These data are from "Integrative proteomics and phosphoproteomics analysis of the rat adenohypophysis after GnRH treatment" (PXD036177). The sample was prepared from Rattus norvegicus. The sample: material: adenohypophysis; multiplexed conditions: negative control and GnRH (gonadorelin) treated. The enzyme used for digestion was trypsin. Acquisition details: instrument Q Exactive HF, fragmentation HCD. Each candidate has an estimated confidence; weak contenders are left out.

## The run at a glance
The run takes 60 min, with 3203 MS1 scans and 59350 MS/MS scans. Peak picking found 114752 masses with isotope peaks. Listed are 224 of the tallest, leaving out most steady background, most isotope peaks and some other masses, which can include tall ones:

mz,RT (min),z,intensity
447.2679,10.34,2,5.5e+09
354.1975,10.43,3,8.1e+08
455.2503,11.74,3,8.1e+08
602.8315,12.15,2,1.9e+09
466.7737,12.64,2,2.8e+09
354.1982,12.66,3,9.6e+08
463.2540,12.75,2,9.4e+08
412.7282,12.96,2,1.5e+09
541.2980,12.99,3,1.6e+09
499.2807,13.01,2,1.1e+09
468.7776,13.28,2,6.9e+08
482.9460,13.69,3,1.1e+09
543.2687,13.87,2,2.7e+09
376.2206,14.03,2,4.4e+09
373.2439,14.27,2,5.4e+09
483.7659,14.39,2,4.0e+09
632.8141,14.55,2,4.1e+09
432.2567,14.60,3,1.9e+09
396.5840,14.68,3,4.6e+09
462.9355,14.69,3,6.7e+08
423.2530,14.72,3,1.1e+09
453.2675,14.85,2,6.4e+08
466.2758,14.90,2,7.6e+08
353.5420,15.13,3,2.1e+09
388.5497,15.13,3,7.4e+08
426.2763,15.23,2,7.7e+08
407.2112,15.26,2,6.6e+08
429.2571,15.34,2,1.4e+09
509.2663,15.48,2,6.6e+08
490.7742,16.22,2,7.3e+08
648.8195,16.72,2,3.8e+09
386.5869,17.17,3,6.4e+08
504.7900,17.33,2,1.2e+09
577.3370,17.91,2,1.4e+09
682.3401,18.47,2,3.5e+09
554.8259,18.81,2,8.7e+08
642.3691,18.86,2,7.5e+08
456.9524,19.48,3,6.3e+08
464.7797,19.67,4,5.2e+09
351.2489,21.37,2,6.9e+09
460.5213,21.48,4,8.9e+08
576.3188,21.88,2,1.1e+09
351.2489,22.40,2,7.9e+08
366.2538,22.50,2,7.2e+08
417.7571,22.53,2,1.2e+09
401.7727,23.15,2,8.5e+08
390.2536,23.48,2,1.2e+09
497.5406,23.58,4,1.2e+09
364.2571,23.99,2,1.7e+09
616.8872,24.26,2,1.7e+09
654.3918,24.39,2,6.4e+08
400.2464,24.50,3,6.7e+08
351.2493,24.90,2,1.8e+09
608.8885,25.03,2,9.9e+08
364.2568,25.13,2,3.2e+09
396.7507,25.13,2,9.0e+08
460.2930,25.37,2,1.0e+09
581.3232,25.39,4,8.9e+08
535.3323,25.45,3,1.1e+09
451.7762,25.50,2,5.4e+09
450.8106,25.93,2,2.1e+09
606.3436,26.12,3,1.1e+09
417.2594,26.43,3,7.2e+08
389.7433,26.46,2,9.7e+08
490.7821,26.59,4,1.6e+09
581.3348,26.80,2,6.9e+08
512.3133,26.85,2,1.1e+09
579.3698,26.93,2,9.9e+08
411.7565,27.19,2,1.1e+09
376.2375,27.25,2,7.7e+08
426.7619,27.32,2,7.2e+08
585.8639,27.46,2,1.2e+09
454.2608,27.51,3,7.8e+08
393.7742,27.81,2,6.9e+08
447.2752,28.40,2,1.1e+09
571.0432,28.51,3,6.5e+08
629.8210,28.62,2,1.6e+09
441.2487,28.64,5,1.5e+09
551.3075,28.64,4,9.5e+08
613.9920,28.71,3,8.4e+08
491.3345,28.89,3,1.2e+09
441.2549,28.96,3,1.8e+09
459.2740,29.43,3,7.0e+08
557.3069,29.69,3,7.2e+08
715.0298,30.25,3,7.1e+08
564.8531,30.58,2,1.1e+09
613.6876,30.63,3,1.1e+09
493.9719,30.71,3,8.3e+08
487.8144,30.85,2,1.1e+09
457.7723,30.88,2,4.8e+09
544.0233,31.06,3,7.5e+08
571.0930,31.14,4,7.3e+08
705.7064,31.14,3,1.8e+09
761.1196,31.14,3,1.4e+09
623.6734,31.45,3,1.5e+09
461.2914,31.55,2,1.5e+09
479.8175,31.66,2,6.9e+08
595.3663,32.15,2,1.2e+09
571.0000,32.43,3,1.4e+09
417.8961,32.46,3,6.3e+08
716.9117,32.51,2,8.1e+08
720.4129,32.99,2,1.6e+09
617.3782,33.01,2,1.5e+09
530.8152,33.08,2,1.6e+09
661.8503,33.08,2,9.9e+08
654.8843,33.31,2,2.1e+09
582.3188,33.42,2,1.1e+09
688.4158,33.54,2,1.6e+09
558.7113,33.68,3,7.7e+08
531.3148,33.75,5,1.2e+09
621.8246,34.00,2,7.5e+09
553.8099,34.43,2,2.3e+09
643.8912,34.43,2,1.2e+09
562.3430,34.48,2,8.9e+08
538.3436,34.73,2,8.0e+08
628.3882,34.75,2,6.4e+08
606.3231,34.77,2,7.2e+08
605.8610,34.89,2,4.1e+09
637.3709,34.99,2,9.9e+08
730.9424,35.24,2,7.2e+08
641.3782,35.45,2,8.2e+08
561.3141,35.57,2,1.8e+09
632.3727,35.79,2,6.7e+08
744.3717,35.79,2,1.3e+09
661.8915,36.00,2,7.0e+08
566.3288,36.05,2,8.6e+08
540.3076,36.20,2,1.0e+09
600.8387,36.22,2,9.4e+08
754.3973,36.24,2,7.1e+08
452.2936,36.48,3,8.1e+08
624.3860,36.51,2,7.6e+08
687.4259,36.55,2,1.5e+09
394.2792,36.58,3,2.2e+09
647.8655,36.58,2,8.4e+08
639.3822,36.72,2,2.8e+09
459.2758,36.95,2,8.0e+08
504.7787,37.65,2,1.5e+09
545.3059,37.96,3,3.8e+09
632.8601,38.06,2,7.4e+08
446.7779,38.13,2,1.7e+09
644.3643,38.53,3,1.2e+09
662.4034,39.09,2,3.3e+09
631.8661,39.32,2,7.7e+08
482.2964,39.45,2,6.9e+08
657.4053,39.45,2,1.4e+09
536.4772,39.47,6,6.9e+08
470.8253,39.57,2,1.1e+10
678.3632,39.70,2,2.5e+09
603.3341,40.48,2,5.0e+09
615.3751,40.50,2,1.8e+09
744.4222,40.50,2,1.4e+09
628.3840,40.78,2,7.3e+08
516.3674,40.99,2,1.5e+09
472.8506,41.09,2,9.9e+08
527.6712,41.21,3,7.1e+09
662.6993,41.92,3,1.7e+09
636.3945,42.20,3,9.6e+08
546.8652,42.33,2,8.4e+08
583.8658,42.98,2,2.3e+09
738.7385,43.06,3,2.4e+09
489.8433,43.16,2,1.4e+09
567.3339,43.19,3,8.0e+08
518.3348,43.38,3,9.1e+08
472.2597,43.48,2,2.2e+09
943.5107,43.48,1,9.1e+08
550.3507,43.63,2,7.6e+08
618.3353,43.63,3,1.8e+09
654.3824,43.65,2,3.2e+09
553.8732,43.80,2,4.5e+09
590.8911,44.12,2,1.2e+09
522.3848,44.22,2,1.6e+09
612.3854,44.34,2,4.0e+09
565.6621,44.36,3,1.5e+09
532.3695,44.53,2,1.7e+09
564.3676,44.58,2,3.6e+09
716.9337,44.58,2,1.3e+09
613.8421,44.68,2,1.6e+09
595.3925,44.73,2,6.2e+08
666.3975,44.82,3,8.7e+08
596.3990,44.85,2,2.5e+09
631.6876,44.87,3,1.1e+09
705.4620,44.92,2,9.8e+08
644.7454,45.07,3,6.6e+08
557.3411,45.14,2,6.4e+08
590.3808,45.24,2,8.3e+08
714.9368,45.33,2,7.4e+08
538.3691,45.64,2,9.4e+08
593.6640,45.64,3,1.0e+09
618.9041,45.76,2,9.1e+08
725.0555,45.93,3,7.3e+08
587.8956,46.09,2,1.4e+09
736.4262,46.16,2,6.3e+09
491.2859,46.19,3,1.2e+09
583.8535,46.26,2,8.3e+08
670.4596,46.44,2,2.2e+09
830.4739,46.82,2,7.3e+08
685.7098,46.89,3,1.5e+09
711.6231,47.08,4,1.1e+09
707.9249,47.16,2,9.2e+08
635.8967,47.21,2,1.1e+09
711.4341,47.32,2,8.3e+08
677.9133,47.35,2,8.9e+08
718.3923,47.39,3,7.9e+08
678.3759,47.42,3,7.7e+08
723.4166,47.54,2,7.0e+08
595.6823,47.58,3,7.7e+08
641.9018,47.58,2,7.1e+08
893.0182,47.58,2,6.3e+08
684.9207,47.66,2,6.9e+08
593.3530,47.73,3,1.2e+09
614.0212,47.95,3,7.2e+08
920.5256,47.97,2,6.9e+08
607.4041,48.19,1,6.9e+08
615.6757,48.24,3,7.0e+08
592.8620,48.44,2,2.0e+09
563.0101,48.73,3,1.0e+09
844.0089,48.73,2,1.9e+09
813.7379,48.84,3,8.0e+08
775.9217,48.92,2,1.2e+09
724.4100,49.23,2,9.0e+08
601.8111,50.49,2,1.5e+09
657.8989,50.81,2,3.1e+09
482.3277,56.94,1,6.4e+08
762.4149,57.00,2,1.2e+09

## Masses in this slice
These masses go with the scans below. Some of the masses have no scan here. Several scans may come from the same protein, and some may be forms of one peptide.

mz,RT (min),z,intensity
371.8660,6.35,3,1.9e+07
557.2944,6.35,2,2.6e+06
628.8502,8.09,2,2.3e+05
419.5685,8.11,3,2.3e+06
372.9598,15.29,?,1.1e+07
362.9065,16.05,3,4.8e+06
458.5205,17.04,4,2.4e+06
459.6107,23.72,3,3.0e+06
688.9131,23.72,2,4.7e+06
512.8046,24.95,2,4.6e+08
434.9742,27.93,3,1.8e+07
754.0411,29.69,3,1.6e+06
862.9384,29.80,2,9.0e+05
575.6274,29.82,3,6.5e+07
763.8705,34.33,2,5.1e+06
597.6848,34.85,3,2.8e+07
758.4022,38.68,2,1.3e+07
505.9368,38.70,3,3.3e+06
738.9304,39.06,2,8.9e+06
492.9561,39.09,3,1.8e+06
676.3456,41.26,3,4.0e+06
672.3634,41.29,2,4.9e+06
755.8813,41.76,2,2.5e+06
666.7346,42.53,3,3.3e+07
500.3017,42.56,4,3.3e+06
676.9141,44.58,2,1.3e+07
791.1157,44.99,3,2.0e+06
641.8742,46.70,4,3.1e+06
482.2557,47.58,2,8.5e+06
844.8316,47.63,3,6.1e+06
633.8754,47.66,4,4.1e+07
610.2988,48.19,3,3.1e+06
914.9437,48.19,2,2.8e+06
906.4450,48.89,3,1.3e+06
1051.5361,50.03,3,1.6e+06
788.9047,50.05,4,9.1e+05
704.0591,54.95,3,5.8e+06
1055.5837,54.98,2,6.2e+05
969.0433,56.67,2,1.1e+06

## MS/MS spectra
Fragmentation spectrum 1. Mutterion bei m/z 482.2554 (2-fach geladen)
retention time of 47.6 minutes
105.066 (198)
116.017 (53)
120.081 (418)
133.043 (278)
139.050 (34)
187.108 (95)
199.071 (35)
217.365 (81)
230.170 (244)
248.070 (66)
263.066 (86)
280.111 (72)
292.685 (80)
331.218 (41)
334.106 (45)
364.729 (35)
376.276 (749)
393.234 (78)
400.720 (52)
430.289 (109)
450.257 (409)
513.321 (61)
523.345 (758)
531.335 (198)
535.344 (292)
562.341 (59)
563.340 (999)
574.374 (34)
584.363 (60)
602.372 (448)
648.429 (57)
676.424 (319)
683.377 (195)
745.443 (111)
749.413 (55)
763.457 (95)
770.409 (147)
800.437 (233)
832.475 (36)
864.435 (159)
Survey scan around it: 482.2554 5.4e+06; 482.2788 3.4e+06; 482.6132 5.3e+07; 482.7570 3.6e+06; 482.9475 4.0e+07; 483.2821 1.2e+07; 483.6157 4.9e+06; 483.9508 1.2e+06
Assignments: no ion series assigned
Best hit: no reliable match

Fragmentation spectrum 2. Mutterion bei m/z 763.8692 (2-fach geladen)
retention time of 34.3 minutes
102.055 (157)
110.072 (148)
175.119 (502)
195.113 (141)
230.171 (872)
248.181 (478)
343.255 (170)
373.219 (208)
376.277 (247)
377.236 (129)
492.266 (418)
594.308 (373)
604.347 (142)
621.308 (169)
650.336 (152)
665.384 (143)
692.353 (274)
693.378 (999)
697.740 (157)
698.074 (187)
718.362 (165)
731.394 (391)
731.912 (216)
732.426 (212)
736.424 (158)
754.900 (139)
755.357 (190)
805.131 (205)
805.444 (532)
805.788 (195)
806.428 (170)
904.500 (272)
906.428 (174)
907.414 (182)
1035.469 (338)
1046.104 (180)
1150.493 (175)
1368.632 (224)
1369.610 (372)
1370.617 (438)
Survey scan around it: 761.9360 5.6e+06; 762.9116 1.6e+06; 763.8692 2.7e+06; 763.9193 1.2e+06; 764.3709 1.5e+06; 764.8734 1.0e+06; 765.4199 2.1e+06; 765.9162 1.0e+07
Assignments:
102.06: imm E
175.12: y(1)+
230.17: whole tag
377.24: b(1)+
492.27: b(2)+
621.31: b(3)+
692.35: b(4)+
755.36: prec-NH3++
904.50: b(6)+
906.43: y(7)+
1035.47: y(8)+
1150.49: y(9)+
Best hit: (tmt)-FDEAIVC(cam)C(cam)QR
P(correct): 99%
From: G-protein-signaling modulator 1 (Gpsm1, Q9R080)

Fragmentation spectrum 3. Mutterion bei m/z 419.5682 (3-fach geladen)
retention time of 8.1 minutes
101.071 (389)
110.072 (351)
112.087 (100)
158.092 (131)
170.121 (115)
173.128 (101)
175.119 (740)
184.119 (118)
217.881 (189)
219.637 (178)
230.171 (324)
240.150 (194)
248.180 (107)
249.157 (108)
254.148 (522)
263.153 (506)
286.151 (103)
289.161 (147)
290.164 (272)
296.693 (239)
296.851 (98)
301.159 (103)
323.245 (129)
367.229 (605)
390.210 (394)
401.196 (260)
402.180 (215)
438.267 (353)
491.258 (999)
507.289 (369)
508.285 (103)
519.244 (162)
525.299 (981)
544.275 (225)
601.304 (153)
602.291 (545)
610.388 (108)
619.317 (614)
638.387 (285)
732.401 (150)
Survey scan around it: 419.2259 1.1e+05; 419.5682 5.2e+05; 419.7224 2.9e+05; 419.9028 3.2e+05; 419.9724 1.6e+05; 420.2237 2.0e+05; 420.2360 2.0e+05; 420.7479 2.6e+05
Assignments:
101.07: imm Q
110.07: imm H
112.09: imm R-NH3
158.09: y(1)-NH3+
175.12: y(1)+
184.12: b(1)++
219.64: b(2)++
230.17: whole tag
254.15: b(3)-H2O++
263.15: b(3)++
286.15: y(2)-NH3+
301.16: y(5)-H2O++
367.23: b(1)+
390.21: y(3)+
438.27: b(2)+
491.26: y(4)+
507.29: b(3)-H2O+
525.30: b(3)+
601.30: y(5)-H2O+
602.29: y(5)-NH3+
610.39: a(4)+
619.32: y(5)+
638.39: b(4)+
732.40: y(6)+
Best hit: (tmt)-HASLQTSQR
P(correct): 99%
From: Gem-associated protein 5 (Gemin5, D3ZGD0)

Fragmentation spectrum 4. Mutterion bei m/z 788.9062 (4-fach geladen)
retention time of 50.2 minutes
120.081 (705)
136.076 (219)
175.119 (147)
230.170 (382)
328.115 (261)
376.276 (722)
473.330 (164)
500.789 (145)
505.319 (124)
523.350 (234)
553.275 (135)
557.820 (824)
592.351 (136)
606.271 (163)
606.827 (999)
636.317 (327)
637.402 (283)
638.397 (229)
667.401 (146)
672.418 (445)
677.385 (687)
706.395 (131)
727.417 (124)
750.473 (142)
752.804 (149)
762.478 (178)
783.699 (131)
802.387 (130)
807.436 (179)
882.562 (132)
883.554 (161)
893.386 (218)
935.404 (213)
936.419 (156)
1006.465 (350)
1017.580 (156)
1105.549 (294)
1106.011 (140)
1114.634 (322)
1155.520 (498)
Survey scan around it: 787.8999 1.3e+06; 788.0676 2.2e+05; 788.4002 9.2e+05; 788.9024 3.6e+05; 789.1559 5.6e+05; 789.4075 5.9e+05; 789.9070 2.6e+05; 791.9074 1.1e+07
Assignments:
120.08: imm F
136.08: imm Y
230.17: whole tag
376.28: y(1)+
505.32: y(2)+
557.82: y(8)++
592.35: y(3)+
636.32: b(3)+
706.40: y(4)+
807.44: y(5)+
1017.58: y(7)+
1105.55: b(7)+
1114.63: y(8)+
Best hit: (tmt)-ENYPC(cam)LVDAEGDVISFPPITNSEK(tmt)
P(correct): 90%
From: Leucine rich repeat containing 47 (Lrrc47, F1LT49)

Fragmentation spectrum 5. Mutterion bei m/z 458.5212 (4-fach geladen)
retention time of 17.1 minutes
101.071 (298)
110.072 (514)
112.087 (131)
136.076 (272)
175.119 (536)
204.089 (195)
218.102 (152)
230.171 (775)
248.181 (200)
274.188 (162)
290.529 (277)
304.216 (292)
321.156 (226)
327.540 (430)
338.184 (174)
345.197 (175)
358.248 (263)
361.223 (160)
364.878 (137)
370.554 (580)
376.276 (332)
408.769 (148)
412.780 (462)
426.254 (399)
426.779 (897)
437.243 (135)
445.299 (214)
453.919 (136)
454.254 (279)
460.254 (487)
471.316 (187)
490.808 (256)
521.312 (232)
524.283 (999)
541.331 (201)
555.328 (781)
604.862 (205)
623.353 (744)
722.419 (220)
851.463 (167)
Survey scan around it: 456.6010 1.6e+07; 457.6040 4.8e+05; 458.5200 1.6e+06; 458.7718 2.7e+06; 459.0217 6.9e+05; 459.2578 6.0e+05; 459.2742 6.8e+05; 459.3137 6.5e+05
Assignments:
101.07: imm Q
110.07: imm H
112.09: imm R-NH3
136.08: imm Y
175.12: y(1)+
230.17: whole tag
321.16: y(2)-NH3+
327.54: b(4)+++
338.18: y(2)+
358.25: b(2)++
370.55: b(5)+++
426.78: b(3)++
490.81: b(4)++
524.28: y(4)+
555.33: b(5)++
604.86: b(6)++
623.35: y(5)+
722.42: y(6)+
851.46: y(7)+
Best hit: (tmt)-K(tmt)QHQEVVSVYR
P(correct): 99%
From: Ankycorbin (Rai14, Q5U312)

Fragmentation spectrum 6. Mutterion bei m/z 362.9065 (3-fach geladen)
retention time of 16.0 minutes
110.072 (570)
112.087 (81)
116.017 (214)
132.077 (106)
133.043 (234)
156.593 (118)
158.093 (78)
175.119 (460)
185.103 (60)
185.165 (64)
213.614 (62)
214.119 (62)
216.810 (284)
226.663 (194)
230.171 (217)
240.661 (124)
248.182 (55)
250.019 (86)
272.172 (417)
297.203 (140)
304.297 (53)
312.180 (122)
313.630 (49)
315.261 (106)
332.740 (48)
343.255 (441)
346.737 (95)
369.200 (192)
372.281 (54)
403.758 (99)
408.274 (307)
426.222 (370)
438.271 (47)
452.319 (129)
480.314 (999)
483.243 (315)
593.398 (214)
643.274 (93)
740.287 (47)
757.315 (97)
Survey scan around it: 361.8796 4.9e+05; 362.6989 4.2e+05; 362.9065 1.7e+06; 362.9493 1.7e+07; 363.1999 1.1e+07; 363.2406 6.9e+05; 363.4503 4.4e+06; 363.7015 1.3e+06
Assignments: no ion series assigned
Best hit: no peptide assigned

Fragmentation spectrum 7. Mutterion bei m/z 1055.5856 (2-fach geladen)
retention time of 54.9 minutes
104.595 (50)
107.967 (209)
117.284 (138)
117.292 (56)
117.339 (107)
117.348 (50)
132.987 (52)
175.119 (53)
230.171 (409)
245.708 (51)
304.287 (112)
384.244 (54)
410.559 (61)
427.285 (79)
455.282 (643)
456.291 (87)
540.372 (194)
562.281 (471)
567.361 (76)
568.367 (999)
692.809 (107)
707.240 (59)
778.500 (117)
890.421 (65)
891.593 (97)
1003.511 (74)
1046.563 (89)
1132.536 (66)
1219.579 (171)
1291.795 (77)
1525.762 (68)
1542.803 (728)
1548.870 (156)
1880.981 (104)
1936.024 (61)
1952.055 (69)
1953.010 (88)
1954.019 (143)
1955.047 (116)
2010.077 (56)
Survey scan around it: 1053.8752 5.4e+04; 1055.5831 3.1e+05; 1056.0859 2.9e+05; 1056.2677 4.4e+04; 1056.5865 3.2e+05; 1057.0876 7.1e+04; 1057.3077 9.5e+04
Assignments:
175.12: y(1)+
230.17: whole tag
384.24: b(2)+
427.29: a(3)+
455.28: b(3)+
540.37: a(4)+
562.28: y(4)+
568.37: b(4)+
778.50: b(6)+
890.42: y(8)+
891.59: b(7)+
1003.51: y(9)+
1046.56: prec-H2O++
1132.54: y(10)+
1219.58: y(11)+
1291.80: b(11)+
1525.76: y(14)-NH3+
1542.80: y(14)+
1548.87: b(14)+
1936.02: b(17)+
Best hit: (tmt)-PGALPLLSELAAADNC(cam)LR
P(correct): 99%
From: Leucine rich repeat containing 47 (Lrrc47, F1LT49)

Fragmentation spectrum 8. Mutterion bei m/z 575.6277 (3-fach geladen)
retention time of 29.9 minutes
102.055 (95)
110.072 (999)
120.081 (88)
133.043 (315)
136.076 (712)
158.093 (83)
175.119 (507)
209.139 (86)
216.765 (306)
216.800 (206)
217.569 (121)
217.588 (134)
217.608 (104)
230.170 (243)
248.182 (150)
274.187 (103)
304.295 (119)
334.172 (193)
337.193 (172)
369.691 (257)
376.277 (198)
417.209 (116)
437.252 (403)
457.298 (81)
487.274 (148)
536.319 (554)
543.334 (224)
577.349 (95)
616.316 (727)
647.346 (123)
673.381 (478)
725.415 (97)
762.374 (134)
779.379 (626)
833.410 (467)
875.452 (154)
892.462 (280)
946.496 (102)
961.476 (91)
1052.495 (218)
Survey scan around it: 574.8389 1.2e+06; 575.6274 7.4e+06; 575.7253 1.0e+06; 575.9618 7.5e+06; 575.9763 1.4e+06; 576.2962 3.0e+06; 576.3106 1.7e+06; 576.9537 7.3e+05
Assignments:
102.06: imm E
110.07: imm H
133.04: imm C(cam)
136.08: imm Y
158.09: y(1)-NH3+
175.12: y(1)+
230.17: whole tag
274.19: y(2)+
337.19: y(5)++
417.21: y(6)++
437.25: y(3)+
487.27: b(2)+
536.32: y(4)+
616.32: b(3)+
673.38: y(5)+
779.38: b(4)+
833.41: y(6)+
892.46: b(5)+
946.50: y(7)+
1052.50: b(6)+
Best hit: (tmt)-EQEYLC(cam)HVYVR
P(correct): 99%
From: Synaptobrevin homolog YKT6 (Ykt6, Q5EGY4)

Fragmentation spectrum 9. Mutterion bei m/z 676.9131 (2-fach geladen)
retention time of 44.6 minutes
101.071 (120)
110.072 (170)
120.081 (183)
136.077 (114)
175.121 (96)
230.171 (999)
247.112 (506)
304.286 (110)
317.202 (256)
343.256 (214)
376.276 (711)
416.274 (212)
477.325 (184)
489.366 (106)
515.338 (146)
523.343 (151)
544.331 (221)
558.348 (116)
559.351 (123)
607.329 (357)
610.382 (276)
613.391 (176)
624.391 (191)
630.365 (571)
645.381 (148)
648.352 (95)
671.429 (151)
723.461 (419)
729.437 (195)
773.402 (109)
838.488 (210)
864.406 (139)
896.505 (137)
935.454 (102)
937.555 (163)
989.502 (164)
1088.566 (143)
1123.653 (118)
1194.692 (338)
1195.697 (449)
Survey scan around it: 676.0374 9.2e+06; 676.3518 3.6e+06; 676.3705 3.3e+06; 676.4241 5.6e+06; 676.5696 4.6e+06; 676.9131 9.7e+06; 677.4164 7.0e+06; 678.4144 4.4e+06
Assignments:
120.08: imm F
230.17: whole tag
317.20: b(1)+
376.28: y(1)+
416.27: b(2)+
477.33: y(2)+
515.34: b(3)+
624.39: y(3)+
630.37: b(4)+
723.46: y(4)+
729.44: b(5)+
838.49: y(5)+
937.56: y(6)+
Best hit: (tmt)-SVVDVFTK(tmt)
P(correct): 99%
From: N-acetyltransferase 8B (Nat8b, Q9JIY6) (or a close relative)

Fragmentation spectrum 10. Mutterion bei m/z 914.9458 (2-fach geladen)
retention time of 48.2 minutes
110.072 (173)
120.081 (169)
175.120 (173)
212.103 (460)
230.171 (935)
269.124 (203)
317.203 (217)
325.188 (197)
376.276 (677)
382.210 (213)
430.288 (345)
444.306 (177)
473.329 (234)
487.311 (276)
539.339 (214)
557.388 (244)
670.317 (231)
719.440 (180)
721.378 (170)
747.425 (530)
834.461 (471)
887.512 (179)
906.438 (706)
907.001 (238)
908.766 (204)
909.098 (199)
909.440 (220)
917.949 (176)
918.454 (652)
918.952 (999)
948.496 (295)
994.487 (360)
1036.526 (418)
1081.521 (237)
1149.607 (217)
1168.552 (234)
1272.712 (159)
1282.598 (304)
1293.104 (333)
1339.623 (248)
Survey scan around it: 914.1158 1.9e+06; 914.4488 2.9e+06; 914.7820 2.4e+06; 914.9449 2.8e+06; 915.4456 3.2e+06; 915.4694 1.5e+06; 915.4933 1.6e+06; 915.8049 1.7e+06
Assignments:
120.08: imm F
230.17: whole tag
269.12: int(NGP)
317.20: b(1)+
325.19: int(PNL)
382.21: int(GPNL)
430.29: b(2)+
487.31: b(3)+
747.43: b(5)+
834.46: b(6)+
906.44: prec-NH3++
994.49: b(7)+
1081.52: b(8)+
1168.55: b(9)+
1282.60: b(10)+
1339.62: b(11)+
Best hit: (tmt)-SLGPYSC(cam)SSNGPNLF
P(correct): 99%
From: Hemopexin (Hpx, P20059)

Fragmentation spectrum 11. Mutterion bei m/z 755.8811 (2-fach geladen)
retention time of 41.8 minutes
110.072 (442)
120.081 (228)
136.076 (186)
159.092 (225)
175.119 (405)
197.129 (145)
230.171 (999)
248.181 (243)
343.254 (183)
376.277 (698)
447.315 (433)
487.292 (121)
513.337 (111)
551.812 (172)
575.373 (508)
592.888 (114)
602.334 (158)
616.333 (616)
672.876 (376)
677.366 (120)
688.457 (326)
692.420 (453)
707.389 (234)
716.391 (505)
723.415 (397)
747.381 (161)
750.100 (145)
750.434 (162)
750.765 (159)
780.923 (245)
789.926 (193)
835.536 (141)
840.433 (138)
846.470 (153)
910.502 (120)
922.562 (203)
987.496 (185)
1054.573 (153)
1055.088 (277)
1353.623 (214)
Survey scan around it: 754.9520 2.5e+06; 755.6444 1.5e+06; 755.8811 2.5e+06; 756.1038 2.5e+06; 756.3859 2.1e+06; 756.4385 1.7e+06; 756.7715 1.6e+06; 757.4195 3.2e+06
Assignments:
120.08: imm F
136.08: imm Y
159.09: imm W
175.12: y(1)+
230.17: whole tag
677.37: b(5)+
747.38: prec-NH3++
840.43: b(6)+
987.50: b(7)+
Best hit: (tmt)-SSATTYFWYR
P(correct): 75%
Alternative assignments: another sequence or form, probability 25%
From: Sodium-dependent neutral amino acid transporter SLC6A17 (Slc6a17, P31662), if the peptide is right

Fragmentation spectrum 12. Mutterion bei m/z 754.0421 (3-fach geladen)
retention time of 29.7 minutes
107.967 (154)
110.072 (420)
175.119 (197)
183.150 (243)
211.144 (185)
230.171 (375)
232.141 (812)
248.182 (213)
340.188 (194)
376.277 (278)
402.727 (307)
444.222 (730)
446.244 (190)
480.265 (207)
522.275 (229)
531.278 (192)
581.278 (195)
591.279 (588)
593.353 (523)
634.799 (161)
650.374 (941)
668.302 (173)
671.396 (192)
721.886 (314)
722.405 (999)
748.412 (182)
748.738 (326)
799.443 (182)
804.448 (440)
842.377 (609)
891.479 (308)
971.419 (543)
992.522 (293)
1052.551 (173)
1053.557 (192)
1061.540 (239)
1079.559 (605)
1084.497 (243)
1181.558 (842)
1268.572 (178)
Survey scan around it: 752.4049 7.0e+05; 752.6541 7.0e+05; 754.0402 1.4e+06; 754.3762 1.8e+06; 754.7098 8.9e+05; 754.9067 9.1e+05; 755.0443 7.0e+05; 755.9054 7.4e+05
Assignments:
110.07: imm H
175.12: y(1)+
183.15: int(PL-CO)
211.14: int(PL)
230.17: whole tag
232.14: y(2)+
340.19: int(PLE)
444.22: y(4)+
480.27: b(2)+
581.28: y(5)+
591.28: y(11)++
593.35: b(3)+
634.80: y(12)++
650.37: b(4)+
804.45: b(6)+
842.38: y(8)+
891.48: b(7)+
971.42: y(9)+
992.52: b(8)+
1061.54: b(9)-H2O+
1079.56: b(9)+
1084.50: y(10)+
1181.56: y(11)+
1268.57: y(12)+
Best hit: (tmt)-SYLGPGSTSPLESSSHPN(deam)GR
P(correct): 98%
From: Sodium-dependent neutral amino acid transporter SLC6A17 (Slc6a17, P31662)

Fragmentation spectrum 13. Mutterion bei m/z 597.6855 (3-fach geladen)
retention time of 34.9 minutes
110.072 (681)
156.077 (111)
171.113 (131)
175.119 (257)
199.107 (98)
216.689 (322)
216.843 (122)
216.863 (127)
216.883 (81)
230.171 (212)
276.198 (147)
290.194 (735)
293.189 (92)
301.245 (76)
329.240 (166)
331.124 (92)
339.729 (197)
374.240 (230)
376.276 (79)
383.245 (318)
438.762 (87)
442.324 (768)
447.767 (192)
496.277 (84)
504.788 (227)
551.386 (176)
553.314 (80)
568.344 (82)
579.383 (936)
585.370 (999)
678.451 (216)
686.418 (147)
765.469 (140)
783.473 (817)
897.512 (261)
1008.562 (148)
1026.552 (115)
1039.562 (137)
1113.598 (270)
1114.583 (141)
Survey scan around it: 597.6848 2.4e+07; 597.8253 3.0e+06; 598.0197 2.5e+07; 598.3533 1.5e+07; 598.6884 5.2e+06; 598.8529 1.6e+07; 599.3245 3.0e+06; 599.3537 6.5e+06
Assignments:
110.07: imm H
171.11: int(PT-CO)
175.12: y(1)+
199.11: int(PT)
230.17: whole tag
290.19: b(3)++
293.19: y(5)++
301.25: a(1)+
329.24: b(1)+
331.12: int(SEN)
339.73: b(4)++
374.24: b(5)-H2O++
383.25: b(5)++
438.76: b(6)-H2O++
442.32: b(2)+
447.77: b(6)++
496.28: b(7)-NH3++
504.79: b(7)++
551.39: a(3)+
553.31: b(8)++
568.34: y(5)-NH3+
579.38: b(3)+
585.37: y(5)+
678.45: b(4)+
686.42: y(6)+
783.47: y(7)+
897.51: y(8)+
1008.56: b(7)+
1026.55: y(9)+
1113.60: y(10)+
Best hit: (tmt)-VLHVSENPTPLTVR
P(correct): 99%
From: Leucine rich repeat containing 47 (Lrrc47, F1LT49)

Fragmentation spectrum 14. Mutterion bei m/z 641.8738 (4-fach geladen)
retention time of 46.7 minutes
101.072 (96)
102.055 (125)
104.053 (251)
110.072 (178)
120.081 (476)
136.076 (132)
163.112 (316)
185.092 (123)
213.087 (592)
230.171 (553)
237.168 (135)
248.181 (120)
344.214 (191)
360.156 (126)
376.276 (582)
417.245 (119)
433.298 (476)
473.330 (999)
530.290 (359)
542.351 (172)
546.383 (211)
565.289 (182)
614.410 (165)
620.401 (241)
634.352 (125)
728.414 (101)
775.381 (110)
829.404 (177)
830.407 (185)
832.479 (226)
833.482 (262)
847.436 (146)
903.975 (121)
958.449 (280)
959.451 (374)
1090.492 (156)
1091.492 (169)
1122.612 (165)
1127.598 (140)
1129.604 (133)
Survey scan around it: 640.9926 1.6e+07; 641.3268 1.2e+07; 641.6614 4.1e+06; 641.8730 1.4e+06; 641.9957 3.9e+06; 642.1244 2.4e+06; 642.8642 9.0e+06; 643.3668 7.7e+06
Assignments:
102.06: imm E
110.07: imm H
230.17: whole tag
376.28: y(1)+
433.30: y(2)+
542.35: y(8)++
546.38: y(3)+
565.29: b(12)+++
620.40: y(9)++
847.44: b(12)++
903.98: b(13)++
Best hit: (tmt)-W(diox)LAVDHENVRPDIVLLGK(tmt)
P(correct): 35%
Alternative assignments: another sequence or form, probability 65%
From: Ornithine aminotransferase, mitochondrial (Oat, P04182), if the peptide is right

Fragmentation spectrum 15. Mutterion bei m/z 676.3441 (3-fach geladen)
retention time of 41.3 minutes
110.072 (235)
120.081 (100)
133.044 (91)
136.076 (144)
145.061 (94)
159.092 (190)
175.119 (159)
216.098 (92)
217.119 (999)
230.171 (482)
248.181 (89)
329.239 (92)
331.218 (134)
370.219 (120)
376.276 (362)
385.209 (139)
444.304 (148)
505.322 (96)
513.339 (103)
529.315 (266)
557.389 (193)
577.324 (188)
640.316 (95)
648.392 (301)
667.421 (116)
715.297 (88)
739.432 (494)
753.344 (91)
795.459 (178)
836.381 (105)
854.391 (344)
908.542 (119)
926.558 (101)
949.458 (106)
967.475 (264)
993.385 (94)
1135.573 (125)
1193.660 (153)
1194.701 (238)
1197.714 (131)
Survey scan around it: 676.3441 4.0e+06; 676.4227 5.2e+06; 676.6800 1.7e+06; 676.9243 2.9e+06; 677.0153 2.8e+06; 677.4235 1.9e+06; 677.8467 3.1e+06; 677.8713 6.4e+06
Assignments:
110.07: imm H
145.06: b(2)+
159.09: imm W
216.10: b(3)+
230.17: whole tag
370.22: y(4)++
376.28: y(1)+
505.32: y(2)+
739.43: y(4)+
753.34: b(14)-NH3++
Best hit: SGAQATWAELSWPHEK(tmt)
P(correct): 75%
Alternative assignments: another sequence or form, probability 25%
From: Hemopexin (Hpx, P20059), if the peptide is right

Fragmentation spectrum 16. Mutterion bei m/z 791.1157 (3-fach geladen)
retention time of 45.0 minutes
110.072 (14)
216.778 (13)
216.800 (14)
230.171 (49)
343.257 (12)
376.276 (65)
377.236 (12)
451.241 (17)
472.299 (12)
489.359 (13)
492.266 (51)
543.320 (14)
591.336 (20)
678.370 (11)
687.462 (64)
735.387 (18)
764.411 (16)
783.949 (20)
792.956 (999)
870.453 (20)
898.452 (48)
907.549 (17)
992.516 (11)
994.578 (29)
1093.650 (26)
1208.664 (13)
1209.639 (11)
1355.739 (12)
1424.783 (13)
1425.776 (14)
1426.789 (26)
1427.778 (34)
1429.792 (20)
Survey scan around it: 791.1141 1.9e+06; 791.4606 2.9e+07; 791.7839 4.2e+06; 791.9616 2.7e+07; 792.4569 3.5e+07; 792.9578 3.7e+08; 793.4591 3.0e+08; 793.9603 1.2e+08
Assignments:
110.07: imm H
230.17: whole tag
376.28: y(1)+
451.24: b(6)++
764.41: b(5)+
Best hit: (tmt)-STFQAHLAPVVC(cam)IDQVK(tmt)
P(correct): 60%
Alternative assignments: (tmt)-FDVSTMEK(tmt)NASNLVK(tmt) via the M+1 peak, probability 20%; another sequence or form, probability 20%
Another sequence also explains some of the peaks.
From: Protein IMPACT (Impact, Q5GFD9), if the peptide is right

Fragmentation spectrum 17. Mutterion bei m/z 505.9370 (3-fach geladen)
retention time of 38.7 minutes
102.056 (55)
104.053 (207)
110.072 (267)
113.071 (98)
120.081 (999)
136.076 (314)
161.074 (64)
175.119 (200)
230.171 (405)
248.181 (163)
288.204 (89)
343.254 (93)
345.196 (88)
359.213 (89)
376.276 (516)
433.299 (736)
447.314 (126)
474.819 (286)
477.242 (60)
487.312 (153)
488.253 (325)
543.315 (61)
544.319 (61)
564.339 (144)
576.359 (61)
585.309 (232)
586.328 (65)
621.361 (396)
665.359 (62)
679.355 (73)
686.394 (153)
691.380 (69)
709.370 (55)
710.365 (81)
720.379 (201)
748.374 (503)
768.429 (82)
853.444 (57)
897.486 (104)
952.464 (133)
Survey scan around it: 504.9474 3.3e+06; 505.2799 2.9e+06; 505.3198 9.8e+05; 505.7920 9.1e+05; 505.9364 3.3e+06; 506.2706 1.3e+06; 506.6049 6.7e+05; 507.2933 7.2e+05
Assignments:
102.06: imm E
104.05: imm M
120.08: imm F
136.08: imm Y
230.17: whole tag
359.21: b(1)+
376.28: y(1)+
433.30: y(2)+
488.25: b(2)+
564.34: y(3)+
585.31: b(3)+
621.36: y(4)+
720.38: a(4)+
748.37: b(4)+
768.43: y(5)+
952.46: b(6)+
Best hit: (tmt)-EEPYFGMGK(tmt)
P(correct): 99%
From: Alpha-ketoglutarate-dependent dioxygenase FTO (Fto, Q2A121)

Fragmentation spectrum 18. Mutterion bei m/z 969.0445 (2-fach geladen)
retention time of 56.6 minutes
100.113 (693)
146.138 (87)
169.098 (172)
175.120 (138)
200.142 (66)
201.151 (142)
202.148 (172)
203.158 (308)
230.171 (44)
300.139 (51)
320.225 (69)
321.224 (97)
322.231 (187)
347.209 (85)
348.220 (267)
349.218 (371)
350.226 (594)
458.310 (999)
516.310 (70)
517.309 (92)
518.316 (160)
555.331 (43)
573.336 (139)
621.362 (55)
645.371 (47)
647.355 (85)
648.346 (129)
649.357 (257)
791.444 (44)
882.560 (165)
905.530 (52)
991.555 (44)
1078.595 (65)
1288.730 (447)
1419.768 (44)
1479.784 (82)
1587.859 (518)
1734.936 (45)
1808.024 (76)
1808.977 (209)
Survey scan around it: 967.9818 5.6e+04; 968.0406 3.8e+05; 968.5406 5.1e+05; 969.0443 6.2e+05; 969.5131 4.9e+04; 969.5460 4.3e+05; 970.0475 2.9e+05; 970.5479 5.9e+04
Assignments: no ion series assigned
Best hit: no confident match

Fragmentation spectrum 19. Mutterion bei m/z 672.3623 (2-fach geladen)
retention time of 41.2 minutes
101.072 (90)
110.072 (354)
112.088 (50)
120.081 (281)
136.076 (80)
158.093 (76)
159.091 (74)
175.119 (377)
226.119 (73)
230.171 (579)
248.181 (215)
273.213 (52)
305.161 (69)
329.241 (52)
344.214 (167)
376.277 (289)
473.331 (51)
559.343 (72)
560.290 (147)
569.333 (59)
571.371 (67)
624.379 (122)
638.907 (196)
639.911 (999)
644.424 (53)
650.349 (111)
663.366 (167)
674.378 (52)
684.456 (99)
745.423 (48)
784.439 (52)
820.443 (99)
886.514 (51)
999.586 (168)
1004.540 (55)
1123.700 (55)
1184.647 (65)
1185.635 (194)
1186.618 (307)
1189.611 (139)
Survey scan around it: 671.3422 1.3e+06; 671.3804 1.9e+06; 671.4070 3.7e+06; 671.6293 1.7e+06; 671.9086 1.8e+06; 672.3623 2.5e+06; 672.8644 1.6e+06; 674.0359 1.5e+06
Assignments:
112.09: imm R-NH3
120.08: imm F
158.09: y(1)-NH3+
175.12: y(1)+
230.17: whole tag
305.16: y(2)-NH3+
560.29: b(3)+
663.37: prec-H2O++
784.44: y(6)+
820.44: b(5)+
1004.54: b(7)-H2O+
Best hit: (tmt)-SNELFTTFR
P(correct): 90%
From: Taxilin gamma (Txlng, A0A0G2QC39)

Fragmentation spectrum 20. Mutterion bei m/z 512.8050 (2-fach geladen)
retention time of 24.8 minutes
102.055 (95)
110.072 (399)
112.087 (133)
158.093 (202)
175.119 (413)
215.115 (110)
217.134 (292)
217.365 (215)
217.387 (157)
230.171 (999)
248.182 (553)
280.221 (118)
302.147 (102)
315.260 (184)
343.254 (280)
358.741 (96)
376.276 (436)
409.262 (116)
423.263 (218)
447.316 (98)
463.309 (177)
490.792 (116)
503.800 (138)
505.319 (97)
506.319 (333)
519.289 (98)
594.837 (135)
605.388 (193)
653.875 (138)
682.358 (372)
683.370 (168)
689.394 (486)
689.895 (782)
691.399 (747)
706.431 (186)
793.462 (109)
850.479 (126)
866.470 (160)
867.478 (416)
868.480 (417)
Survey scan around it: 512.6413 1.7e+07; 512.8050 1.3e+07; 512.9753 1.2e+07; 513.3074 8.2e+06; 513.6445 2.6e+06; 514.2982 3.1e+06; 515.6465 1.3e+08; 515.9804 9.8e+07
Assignments:
112.09: imm R-NH3
158.09: y(1)-NH3+
175.12: y(1)+
215.12: y(2)-NH3+
230.17: whole tag
302.15: y(3)-NH3+
315.26: a(1)+
343.25: b(1)+
503.80: prec-H2O++
506.32: b(2)+
519.29: y(5)+
605.39: b(3)+
682.36: y(6)+
706.43: b(4)+
793.46: b(5)+
850.48: b(6)+
Best hit: (tmt)-LYVTSGR
P(correct): 99%
From: Hemopexin (Hpx, P20059)

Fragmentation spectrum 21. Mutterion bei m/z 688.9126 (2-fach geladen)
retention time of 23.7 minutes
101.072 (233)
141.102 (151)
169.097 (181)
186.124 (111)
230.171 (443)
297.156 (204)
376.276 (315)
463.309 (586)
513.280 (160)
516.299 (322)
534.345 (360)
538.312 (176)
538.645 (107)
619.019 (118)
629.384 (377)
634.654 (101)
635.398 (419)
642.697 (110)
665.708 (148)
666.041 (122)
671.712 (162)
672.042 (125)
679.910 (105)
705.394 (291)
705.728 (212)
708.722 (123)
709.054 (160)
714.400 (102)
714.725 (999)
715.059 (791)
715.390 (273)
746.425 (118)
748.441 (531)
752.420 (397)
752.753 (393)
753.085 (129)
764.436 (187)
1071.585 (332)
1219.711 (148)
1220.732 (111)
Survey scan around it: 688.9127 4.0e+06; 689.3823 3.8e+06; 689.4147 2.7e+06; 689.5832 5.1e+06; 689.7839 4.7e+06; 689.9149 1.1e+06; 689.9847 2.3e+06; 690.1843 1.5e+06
Assignments:
101.07: imm Q
230.17: whole tag
376.28: y(1)+
463.31: y(2)+
516.30: b(3)+
629.38: b(4)+
679.91: prec-H2O++
748.44: y(5)+
Best hit: (tmt)-SAQLPSTSK(tmt)
P(correct): 99%
From: E3 ubiquitin-protein ligase TRIP12 (Trip12, F1LP64)

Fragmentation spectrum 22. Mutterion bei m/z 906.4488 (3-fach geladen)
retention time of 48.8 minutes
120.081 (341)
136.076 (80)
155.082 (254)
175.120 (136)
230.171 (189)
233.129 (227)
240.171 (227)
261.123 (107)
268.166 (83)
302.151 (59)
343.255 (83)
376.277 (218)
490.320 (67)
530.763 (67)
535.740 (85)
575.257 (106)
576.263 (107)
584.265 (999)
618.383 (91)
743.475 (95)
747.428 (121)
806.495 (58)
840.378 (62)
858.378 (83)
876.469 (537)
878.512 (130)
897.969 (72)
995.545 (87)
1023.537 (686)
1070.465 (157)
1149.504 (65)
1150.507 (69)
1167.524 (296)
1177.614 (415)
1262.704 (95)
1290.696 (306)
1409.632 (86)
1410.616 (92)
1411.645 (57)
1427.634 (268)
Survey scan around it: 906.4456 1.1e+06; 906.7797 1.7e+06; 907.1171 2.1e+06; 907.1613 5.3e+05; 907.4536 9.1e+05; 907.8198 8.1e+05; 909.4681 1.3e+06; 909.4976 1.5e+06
Assignments:
120.08: imm F
136.08: imm Y
155.08: int(PG)
175.12: y(1)+
230.17: whole tag
233.13: int(PY-CO)
261.12: int(PY)
268.17: int(PGI)
302.15: int(FPG)
343.26: b(1)+
490.32: b(2)+
535.74: y(9)++
575.26: y(10)-H2O++
584.27: y(10)++
618.38: b(3)+
747.43: b(4)+
840.38: y(7)-H2O+
876.47: b(5)+
995.55: a(6)+
1023.54: b(6)+
1070.47: y(9)+
1149.50: y(10)-H2O+
1150.51: y(10)-NH3+
1167.52: y(10)+
1177.61: b(8)+
1262.70: a(9)+
1290.70: b(9)+
1409.63: y(12)-H2O+
1410.62: y(12)-NH3+
1427.63: y(12)+
Best hit: (tmt)-LFQEEFPGIPYPPDAAVEC(cam)H(ox)R
P(correct): 50%
Alternative assignments: (tmt)-LFQEEFPGIPYPP(ox)DAAVEC(cam)HR, probability 20%; another sequence or form, probability 30%
The doubt is over which residue is modified.
From: Hemopexin (Hpx, P20059), if the peptide is right

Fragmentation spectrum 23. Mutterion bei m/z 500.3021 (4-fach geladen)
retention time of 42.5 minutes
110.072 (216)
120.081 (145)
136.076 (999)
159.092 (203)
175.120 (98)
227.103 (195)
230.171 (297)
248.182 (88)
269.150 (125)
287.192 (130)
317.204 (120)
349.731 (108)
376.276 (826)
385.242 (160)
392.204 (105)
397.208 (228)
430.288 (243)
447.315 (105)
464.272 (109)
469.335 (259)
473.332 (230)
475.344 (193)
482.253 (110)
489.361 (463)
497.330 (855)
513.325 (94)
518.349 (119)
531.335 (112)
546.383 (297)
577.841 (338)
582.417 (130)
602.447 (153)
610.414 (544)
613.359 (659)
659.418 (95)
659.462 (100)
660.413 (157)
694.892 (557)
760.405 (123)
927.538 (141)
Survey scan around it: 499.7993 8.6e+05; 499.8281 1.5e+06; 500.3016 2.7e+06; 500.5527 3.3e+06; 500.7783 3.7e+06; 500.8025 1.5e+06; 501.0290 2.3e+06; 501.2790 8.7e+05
Assignments:
136.08: imm Y
227.10: int(PE)
230.17: whole tag
287.19: b(1)+
376.28: y(1)+
464.27: y(6)++
469.34: a(3)+
489.36: y(2)+
497.33: b(3)+
577.84: y(8)++
582.42: a(4)+
610.41: b(4)+
613.36: y(9)++
694.89: y(10)++
927.54: y(6)+
Best hit: (tmt)-GPLLYAARPPEDLK(tmt)
P(correct): 99%
From: Leucine rich repeat containing 47 (Lrrc47, F1LT49)
Likely co-fragmented peptide: (tmt)-SLTNDWEEHLAVK(tmt) [z=4] - b(2)+ 430.29, y(2)+ 475.34, b(3)+ 531.34, y(3)+ 546.38, y(4)+ 659.46, b(5)+ 760.41

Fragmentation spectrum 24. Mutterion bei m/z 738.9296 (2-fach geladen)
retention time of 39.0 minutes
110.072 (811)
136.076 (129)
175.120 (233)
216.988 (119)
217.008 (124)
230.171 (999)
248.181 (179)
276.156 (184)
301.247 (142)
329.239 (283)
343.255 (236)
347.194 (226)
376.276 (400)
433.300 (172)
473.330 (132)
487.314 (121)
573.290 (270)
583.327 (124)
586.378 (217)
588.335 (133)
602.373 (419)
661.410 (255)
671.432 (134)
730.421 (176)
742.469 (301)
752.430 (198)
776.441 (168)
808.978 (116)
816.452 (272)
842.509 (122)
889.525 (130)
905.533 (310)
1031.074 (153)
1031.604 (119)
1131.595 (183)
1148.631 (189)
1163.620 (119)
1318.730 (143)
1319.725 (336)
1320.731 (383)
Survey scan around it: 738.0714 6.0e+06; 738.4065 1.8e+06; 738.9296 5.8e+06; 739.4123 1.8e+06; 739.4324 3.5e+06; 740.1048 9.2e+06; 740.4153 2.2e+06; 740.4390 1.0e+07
Assignments:
230.17: whole tag
301.25: a(1)+
329.24: b(1)+
376.28: y(1)+
433.30: y(2)+
588.34: b(3)+
661.41: y(4)+
730.42: prec-NH3++
776.44: y(5)+
816.45: b(5)+
889.53: y(6)+
1131.60: y(8)-NH3+
1148.63: y(8)+
Best hit: (tmt)-VC(cam)VIDEVGK(tmt)
P(correct): 99%
From: Nucleoside-triphosphatase, cancer-related (Ntpcr, A0A8I6GIM3)

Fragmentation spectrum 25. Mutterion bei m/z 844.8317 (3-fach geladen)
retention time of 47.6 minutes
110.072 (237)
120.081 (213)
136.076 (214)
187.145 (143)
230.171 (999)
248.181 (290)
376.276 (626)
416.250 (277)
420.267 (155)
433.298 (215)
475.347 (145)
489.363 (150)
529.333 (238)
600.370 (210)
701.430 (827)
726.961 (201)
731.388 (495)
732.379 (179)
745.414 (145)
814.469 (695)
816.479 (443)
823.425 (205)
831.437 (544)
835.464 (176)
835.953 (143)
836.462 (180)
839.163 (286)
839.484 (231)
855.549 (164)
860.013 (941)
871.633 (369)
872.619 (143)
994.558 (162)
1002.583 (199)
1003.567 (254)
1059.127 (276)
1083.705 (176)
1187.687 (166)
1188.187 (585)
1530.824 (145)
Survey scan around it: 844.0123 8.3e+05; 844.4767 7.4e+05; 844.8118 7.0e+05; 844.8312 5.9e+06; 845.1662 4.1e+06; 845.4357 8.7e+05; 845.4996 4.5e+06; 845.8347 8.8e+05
Assignments:
110.07: imm H
230.17: whole tag
376.28: y(1)+
416.25: b(1)+
433.30: y(2)+
529.33: b(2)+
600.37: b(3)+
726.96: y(11)++
814.47: b(5)+
831.44: b(12)++
839.16: prec-NH3+++
860.01: y(13)++
1002.58: y(16)++
1059.13: y(17)++
1083.71: y(8)+
Best hit: (tmt)-WLAVDHENVRPDIVLLGK(tmt)
P(correct): 99%
From: Ornithine aminotransferase, mitochondrial (Oat, P04182)

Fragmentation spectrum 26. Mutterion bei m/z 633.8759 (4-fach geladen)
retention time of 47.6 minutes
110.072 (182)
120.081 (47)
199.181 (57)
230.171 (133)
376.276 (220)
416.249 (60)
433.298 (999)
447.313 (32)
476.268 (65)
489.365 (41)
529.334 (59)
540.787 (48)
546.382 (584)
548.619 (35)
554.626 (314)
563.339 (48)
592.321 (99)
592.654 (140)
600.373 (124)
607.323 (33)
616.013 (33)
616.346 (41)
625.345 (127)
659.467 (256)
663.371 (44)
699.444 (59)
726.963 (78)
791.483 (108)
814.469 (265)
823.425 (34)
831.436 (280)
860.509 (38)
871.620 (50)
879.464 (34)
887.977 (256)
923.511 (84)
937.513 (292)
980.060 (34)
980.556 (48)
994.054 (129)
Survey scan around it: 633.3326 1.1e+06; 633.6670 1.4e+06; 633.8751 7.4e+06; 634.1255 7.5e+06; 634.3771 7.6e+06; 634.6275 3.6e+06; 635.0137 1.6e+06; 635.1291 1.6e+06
Same neutral mass as scan 25, at another charge and at about the same time. The peaks in common include scan 25's b(1)+, b(2)+, b(3)+, b(5)+, b(12)++, y(1)+, y(2)+ and y(11)++.
Assignments:
110.07: imm H
230.17: whole tag
376.28: y(1)+
416.25: b(1)+
433.30: y(2)+
476.27: b(6)++
529.33: b(2)+
540.79: b(7)++
546.38: y(3)+
554.63: b(12)+++
592.32: b(13)+++
592.65: b(13)+++ iso1
600.37: b(3)+
625.35: b(14)+++
659.47: y(4)+
699.44: b(4)+
726.96: y(11)++
791.48: y(12)++
814.47: b(5)+
831.44: b(12)++
871.62: y(6)+
879.46: b(13)-NH3++
887.98: b(13)++
937.51: b(14)++
994.05: b(15)++
Best hit: (tmt)-WLAVDHENVRPDIVLLGK(tmt)
P(correct): 99%
From: Ornithine aminotransferase, mitochondrial (Oat, P04182)

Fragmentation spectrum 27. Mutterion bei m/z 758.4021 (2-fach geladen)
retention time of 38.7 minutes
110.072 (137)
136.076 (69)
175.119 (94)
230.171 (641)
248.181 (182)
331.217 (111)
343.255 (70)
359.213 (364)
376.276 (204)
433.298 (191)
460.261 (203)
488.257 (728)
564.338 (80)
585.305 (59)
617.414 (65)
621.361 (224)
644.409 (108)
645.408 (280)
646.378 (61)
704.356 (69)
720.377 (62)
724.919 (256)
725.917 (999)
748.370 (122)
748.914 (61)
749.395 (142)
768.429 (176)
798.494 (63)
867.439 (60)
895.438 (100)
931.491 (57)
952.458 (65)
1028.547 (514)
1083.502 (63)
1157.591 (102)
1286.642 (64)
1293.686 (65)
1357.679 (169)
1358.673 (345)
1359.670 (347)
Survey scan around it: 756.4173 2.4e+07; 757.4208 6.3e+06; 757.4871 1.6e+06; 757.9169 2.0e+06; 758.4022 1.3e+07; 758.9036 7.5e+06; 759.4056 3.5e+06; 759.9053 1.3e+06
The same neutral mass as scan 17, at another charge and at about the same time. Recurring here: scan 17's b(3)+, b(4)+, b(6)+, y(1)+, y(2)+, y(3)+, y(4)+ and y(5)+.
Assignments:
136.08: imm Y
230.17: whole tag
331.22: a(1)+
359.21: b(1)+
376.28: y(1)+
433.30: y(2)+
460.26: a(2)+
488.26: b(2)+
564.34: y(3)+
585.31: b(3)+
621.36: y(4)+
720.38: a(4)+
748.37: b(4)+
749.40: prec-H2O++
768.43: y(5)+
867.44: a(5)+
895.44: b(5)+
931.49: y(6)+
952.46: b(6)+
1028.55: y(7)+
1083.50: b(7)+
1157.59: y(8)+
Best hit: (tmt)-EEPYFGMGK(tmt)
P(correct): 99%
From: Alpha-ketoglutarate-dependent dioxygenase FTO (Fto, Q2A121)

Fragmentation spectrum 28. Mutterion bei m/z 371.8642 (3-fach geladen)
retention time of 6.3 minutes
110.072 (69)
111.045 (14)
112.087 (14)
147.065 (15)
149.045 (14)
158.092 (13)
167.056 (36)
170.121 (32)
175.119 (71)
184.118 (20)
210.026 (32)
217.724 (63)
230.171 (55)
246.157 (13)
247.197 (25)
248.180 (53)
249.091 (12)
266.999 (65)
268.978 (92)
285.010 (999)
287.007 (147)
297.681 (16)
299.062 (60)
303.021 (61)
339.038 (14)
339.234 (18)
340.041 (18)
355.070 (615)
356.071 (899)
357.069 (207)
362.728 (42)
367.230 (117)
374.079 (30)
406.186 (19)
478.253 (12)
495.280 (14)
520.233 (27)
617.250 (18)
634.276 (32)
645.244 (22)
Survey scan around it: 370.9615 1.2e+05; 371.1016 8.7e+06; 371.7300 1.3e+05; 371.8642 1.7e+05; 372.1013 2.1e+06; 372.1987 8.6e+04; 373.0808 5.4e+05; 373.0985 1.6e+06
Assignments:
110.07: imm H
112.09: imm R-NH3
158.09: y(1)-NH3+
175.12: y(1)+
184.12: b(1)++
230.17: whole tag
246.16: y(2)+
297.68: b(3)++
339.23: a(1)+
367.23: b(1)+
406.19: y(3)+
520.23: y(4)+
617.25: y(5)-NH3+
634.28: y(5)+
Best hit: (tmt)-HINNC(cam)AR
P(correct): 90%
From: Protein IMPACT (Impact, Q5GFD9)

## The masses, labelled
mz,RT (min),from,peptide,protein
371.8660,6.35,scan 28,(tmt)-HINNC(cam)AR,Impact
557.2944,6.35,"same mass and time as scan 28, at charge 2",(tmt)-HINNC(cam)AR,Impact
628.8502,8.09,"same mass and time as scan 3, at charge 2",(tmt)-HASLQTSQR,Gemin5
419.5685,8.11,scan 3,(tmt)-HASLQTSQR,Gemin5
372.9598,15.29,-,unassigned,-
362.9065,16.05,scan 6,unassigned,-
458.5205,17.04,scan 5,(tmt)-K(tmt)QHQEVVSVYR,Rai14
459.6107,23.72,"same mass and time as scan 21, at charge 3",(tmt)-SAQLPSTSK(tmt),Trip12
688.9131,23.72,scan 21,(tmt)-SAQLPSTSK(tmt),Trip12
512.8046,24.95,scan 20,(tmt)-LYVTSGR,Hpx
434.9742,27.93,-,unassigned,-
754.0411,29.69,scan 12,(tmt)-SYLGPGSTSPLESSSHPN(deam)GR,Slc6a17
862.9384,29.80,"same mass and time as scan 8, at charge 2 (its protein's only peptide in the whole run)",(tmt)-EQEYLC(cam)HVYVR,Ykt6 (rests on one peptide)
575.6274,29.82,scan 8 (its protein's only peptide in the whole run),(tmt)-EQEYLC(cam)HVYVR,Ykt6 (rests on one peptide)
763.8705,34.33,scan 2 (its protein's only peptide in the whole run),(tmt)-FDEAIVC(cam)C(cam)QR,Gpsm1 (rests on one peptide)
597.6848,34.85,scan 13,(tmt)-VLHVSENPTPLTVR,Lrrc47
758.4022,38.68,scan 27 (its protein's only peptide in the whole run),(tmt)-EEPYFGMGK(tmt),Fto (rests on one peptide)
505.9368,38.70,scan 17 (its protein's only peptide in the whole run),(tmt)-EEPYFGMGK(tmt),Fto (rests on one peptide)
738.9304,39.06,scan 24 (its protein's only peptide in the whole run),(tmt)-VC(cam)VIDEVGK(tmt),Ntpcr (rests on one peptide)
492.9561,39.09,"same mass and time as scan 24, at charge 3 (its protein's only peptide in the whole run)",(tmt)-VC(cam)VIDEVGK(tmt),Ntpcr (rests on one peptide)
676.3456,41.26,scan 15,SGAQATWAELSWPHEK(tmt) (uncertain),"Hpx, if the peptide is right"
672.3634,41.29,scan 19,(tmt)-SNELFTTFR,Txlng
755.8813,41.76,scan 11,(tmt)-SSATTYFWYR (uncertain),"Slc6a17, if the peptide is right"
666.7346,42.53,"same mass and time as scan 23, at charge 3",(tmt)-GPLLYAARPPEDLK(tmt),Lrrc47
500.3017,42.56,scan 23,(tmt)-GPLLYAARPPEDLK(tmt),Lrrc47
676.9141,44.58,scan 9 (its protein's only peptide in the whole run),(tmt)-SVVDVFTK(tmt),Nat8b (or a close relative) (rests on one peptide)
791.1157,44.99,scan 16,(tmt)-STFQAHLAPVVC(cam)IDQVK(tmt) (uncertain),"Impact, if the peptide is right"
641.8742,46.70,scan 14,(tmt)-W(diox)LAVDHENVRPDIVLLGK(tmt) (only a guess),"Oat, if the peptide is right"
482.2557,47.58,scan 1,unassigned,-
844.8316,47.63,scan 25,(tmt)-WLAVDHENVRPDIVLLGK(tmt),Oat
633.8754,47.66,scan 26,(tmt)-WLAVDHENVRPDIVLLGK(tmt),Oat
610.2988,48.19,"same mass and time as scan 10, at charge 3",(tmt)-SLGPYSC(cam)SSNGPNLF,Hpx
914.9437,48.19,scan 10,(tmt)-SLGPYSC(cam)SSNGPNLF,Hpx
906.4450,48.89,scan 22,(tmt)-LFQEEFPGIPYPPDAAVEC(cam)H(ox)R (only a guess),"Hpx, if the peptide is right"
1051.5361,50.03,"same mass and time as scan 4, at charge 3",(tmt)-ENYPC(cam)LVDAEGDVISFPPITNSEK(tmt),Lrrc47
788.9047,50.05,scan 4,(tmt)-ENYPC(cam)LVDAEGDVISFPPITNSEK(tmt),Lrrc47
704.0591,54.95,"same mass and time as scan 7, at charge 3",(tmt)-PGALPLLSELAAADNC(cam)LR,Lrrc47
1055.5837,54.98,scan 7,(tmt)-PGALPLLSELAAADNC(cam)LR,Lrrc47
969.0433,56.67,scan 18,unassigned,-

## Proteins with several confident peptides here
- Scans 4, 7, 13 and 23: 4 peptides of Leucine rich repeat containing 47 (Lrrc47, F1LT49). These scans cover residues 197-214, 330-343, 404-417 and 465-488 of its 601 residues.
- Scans 10 and 20: 2 peptides of Hemopexin (Hpx, P20059). These scans cover residues 370-376 and 410-424 of its 460 residues. Scans 15 and 22 may belong here too.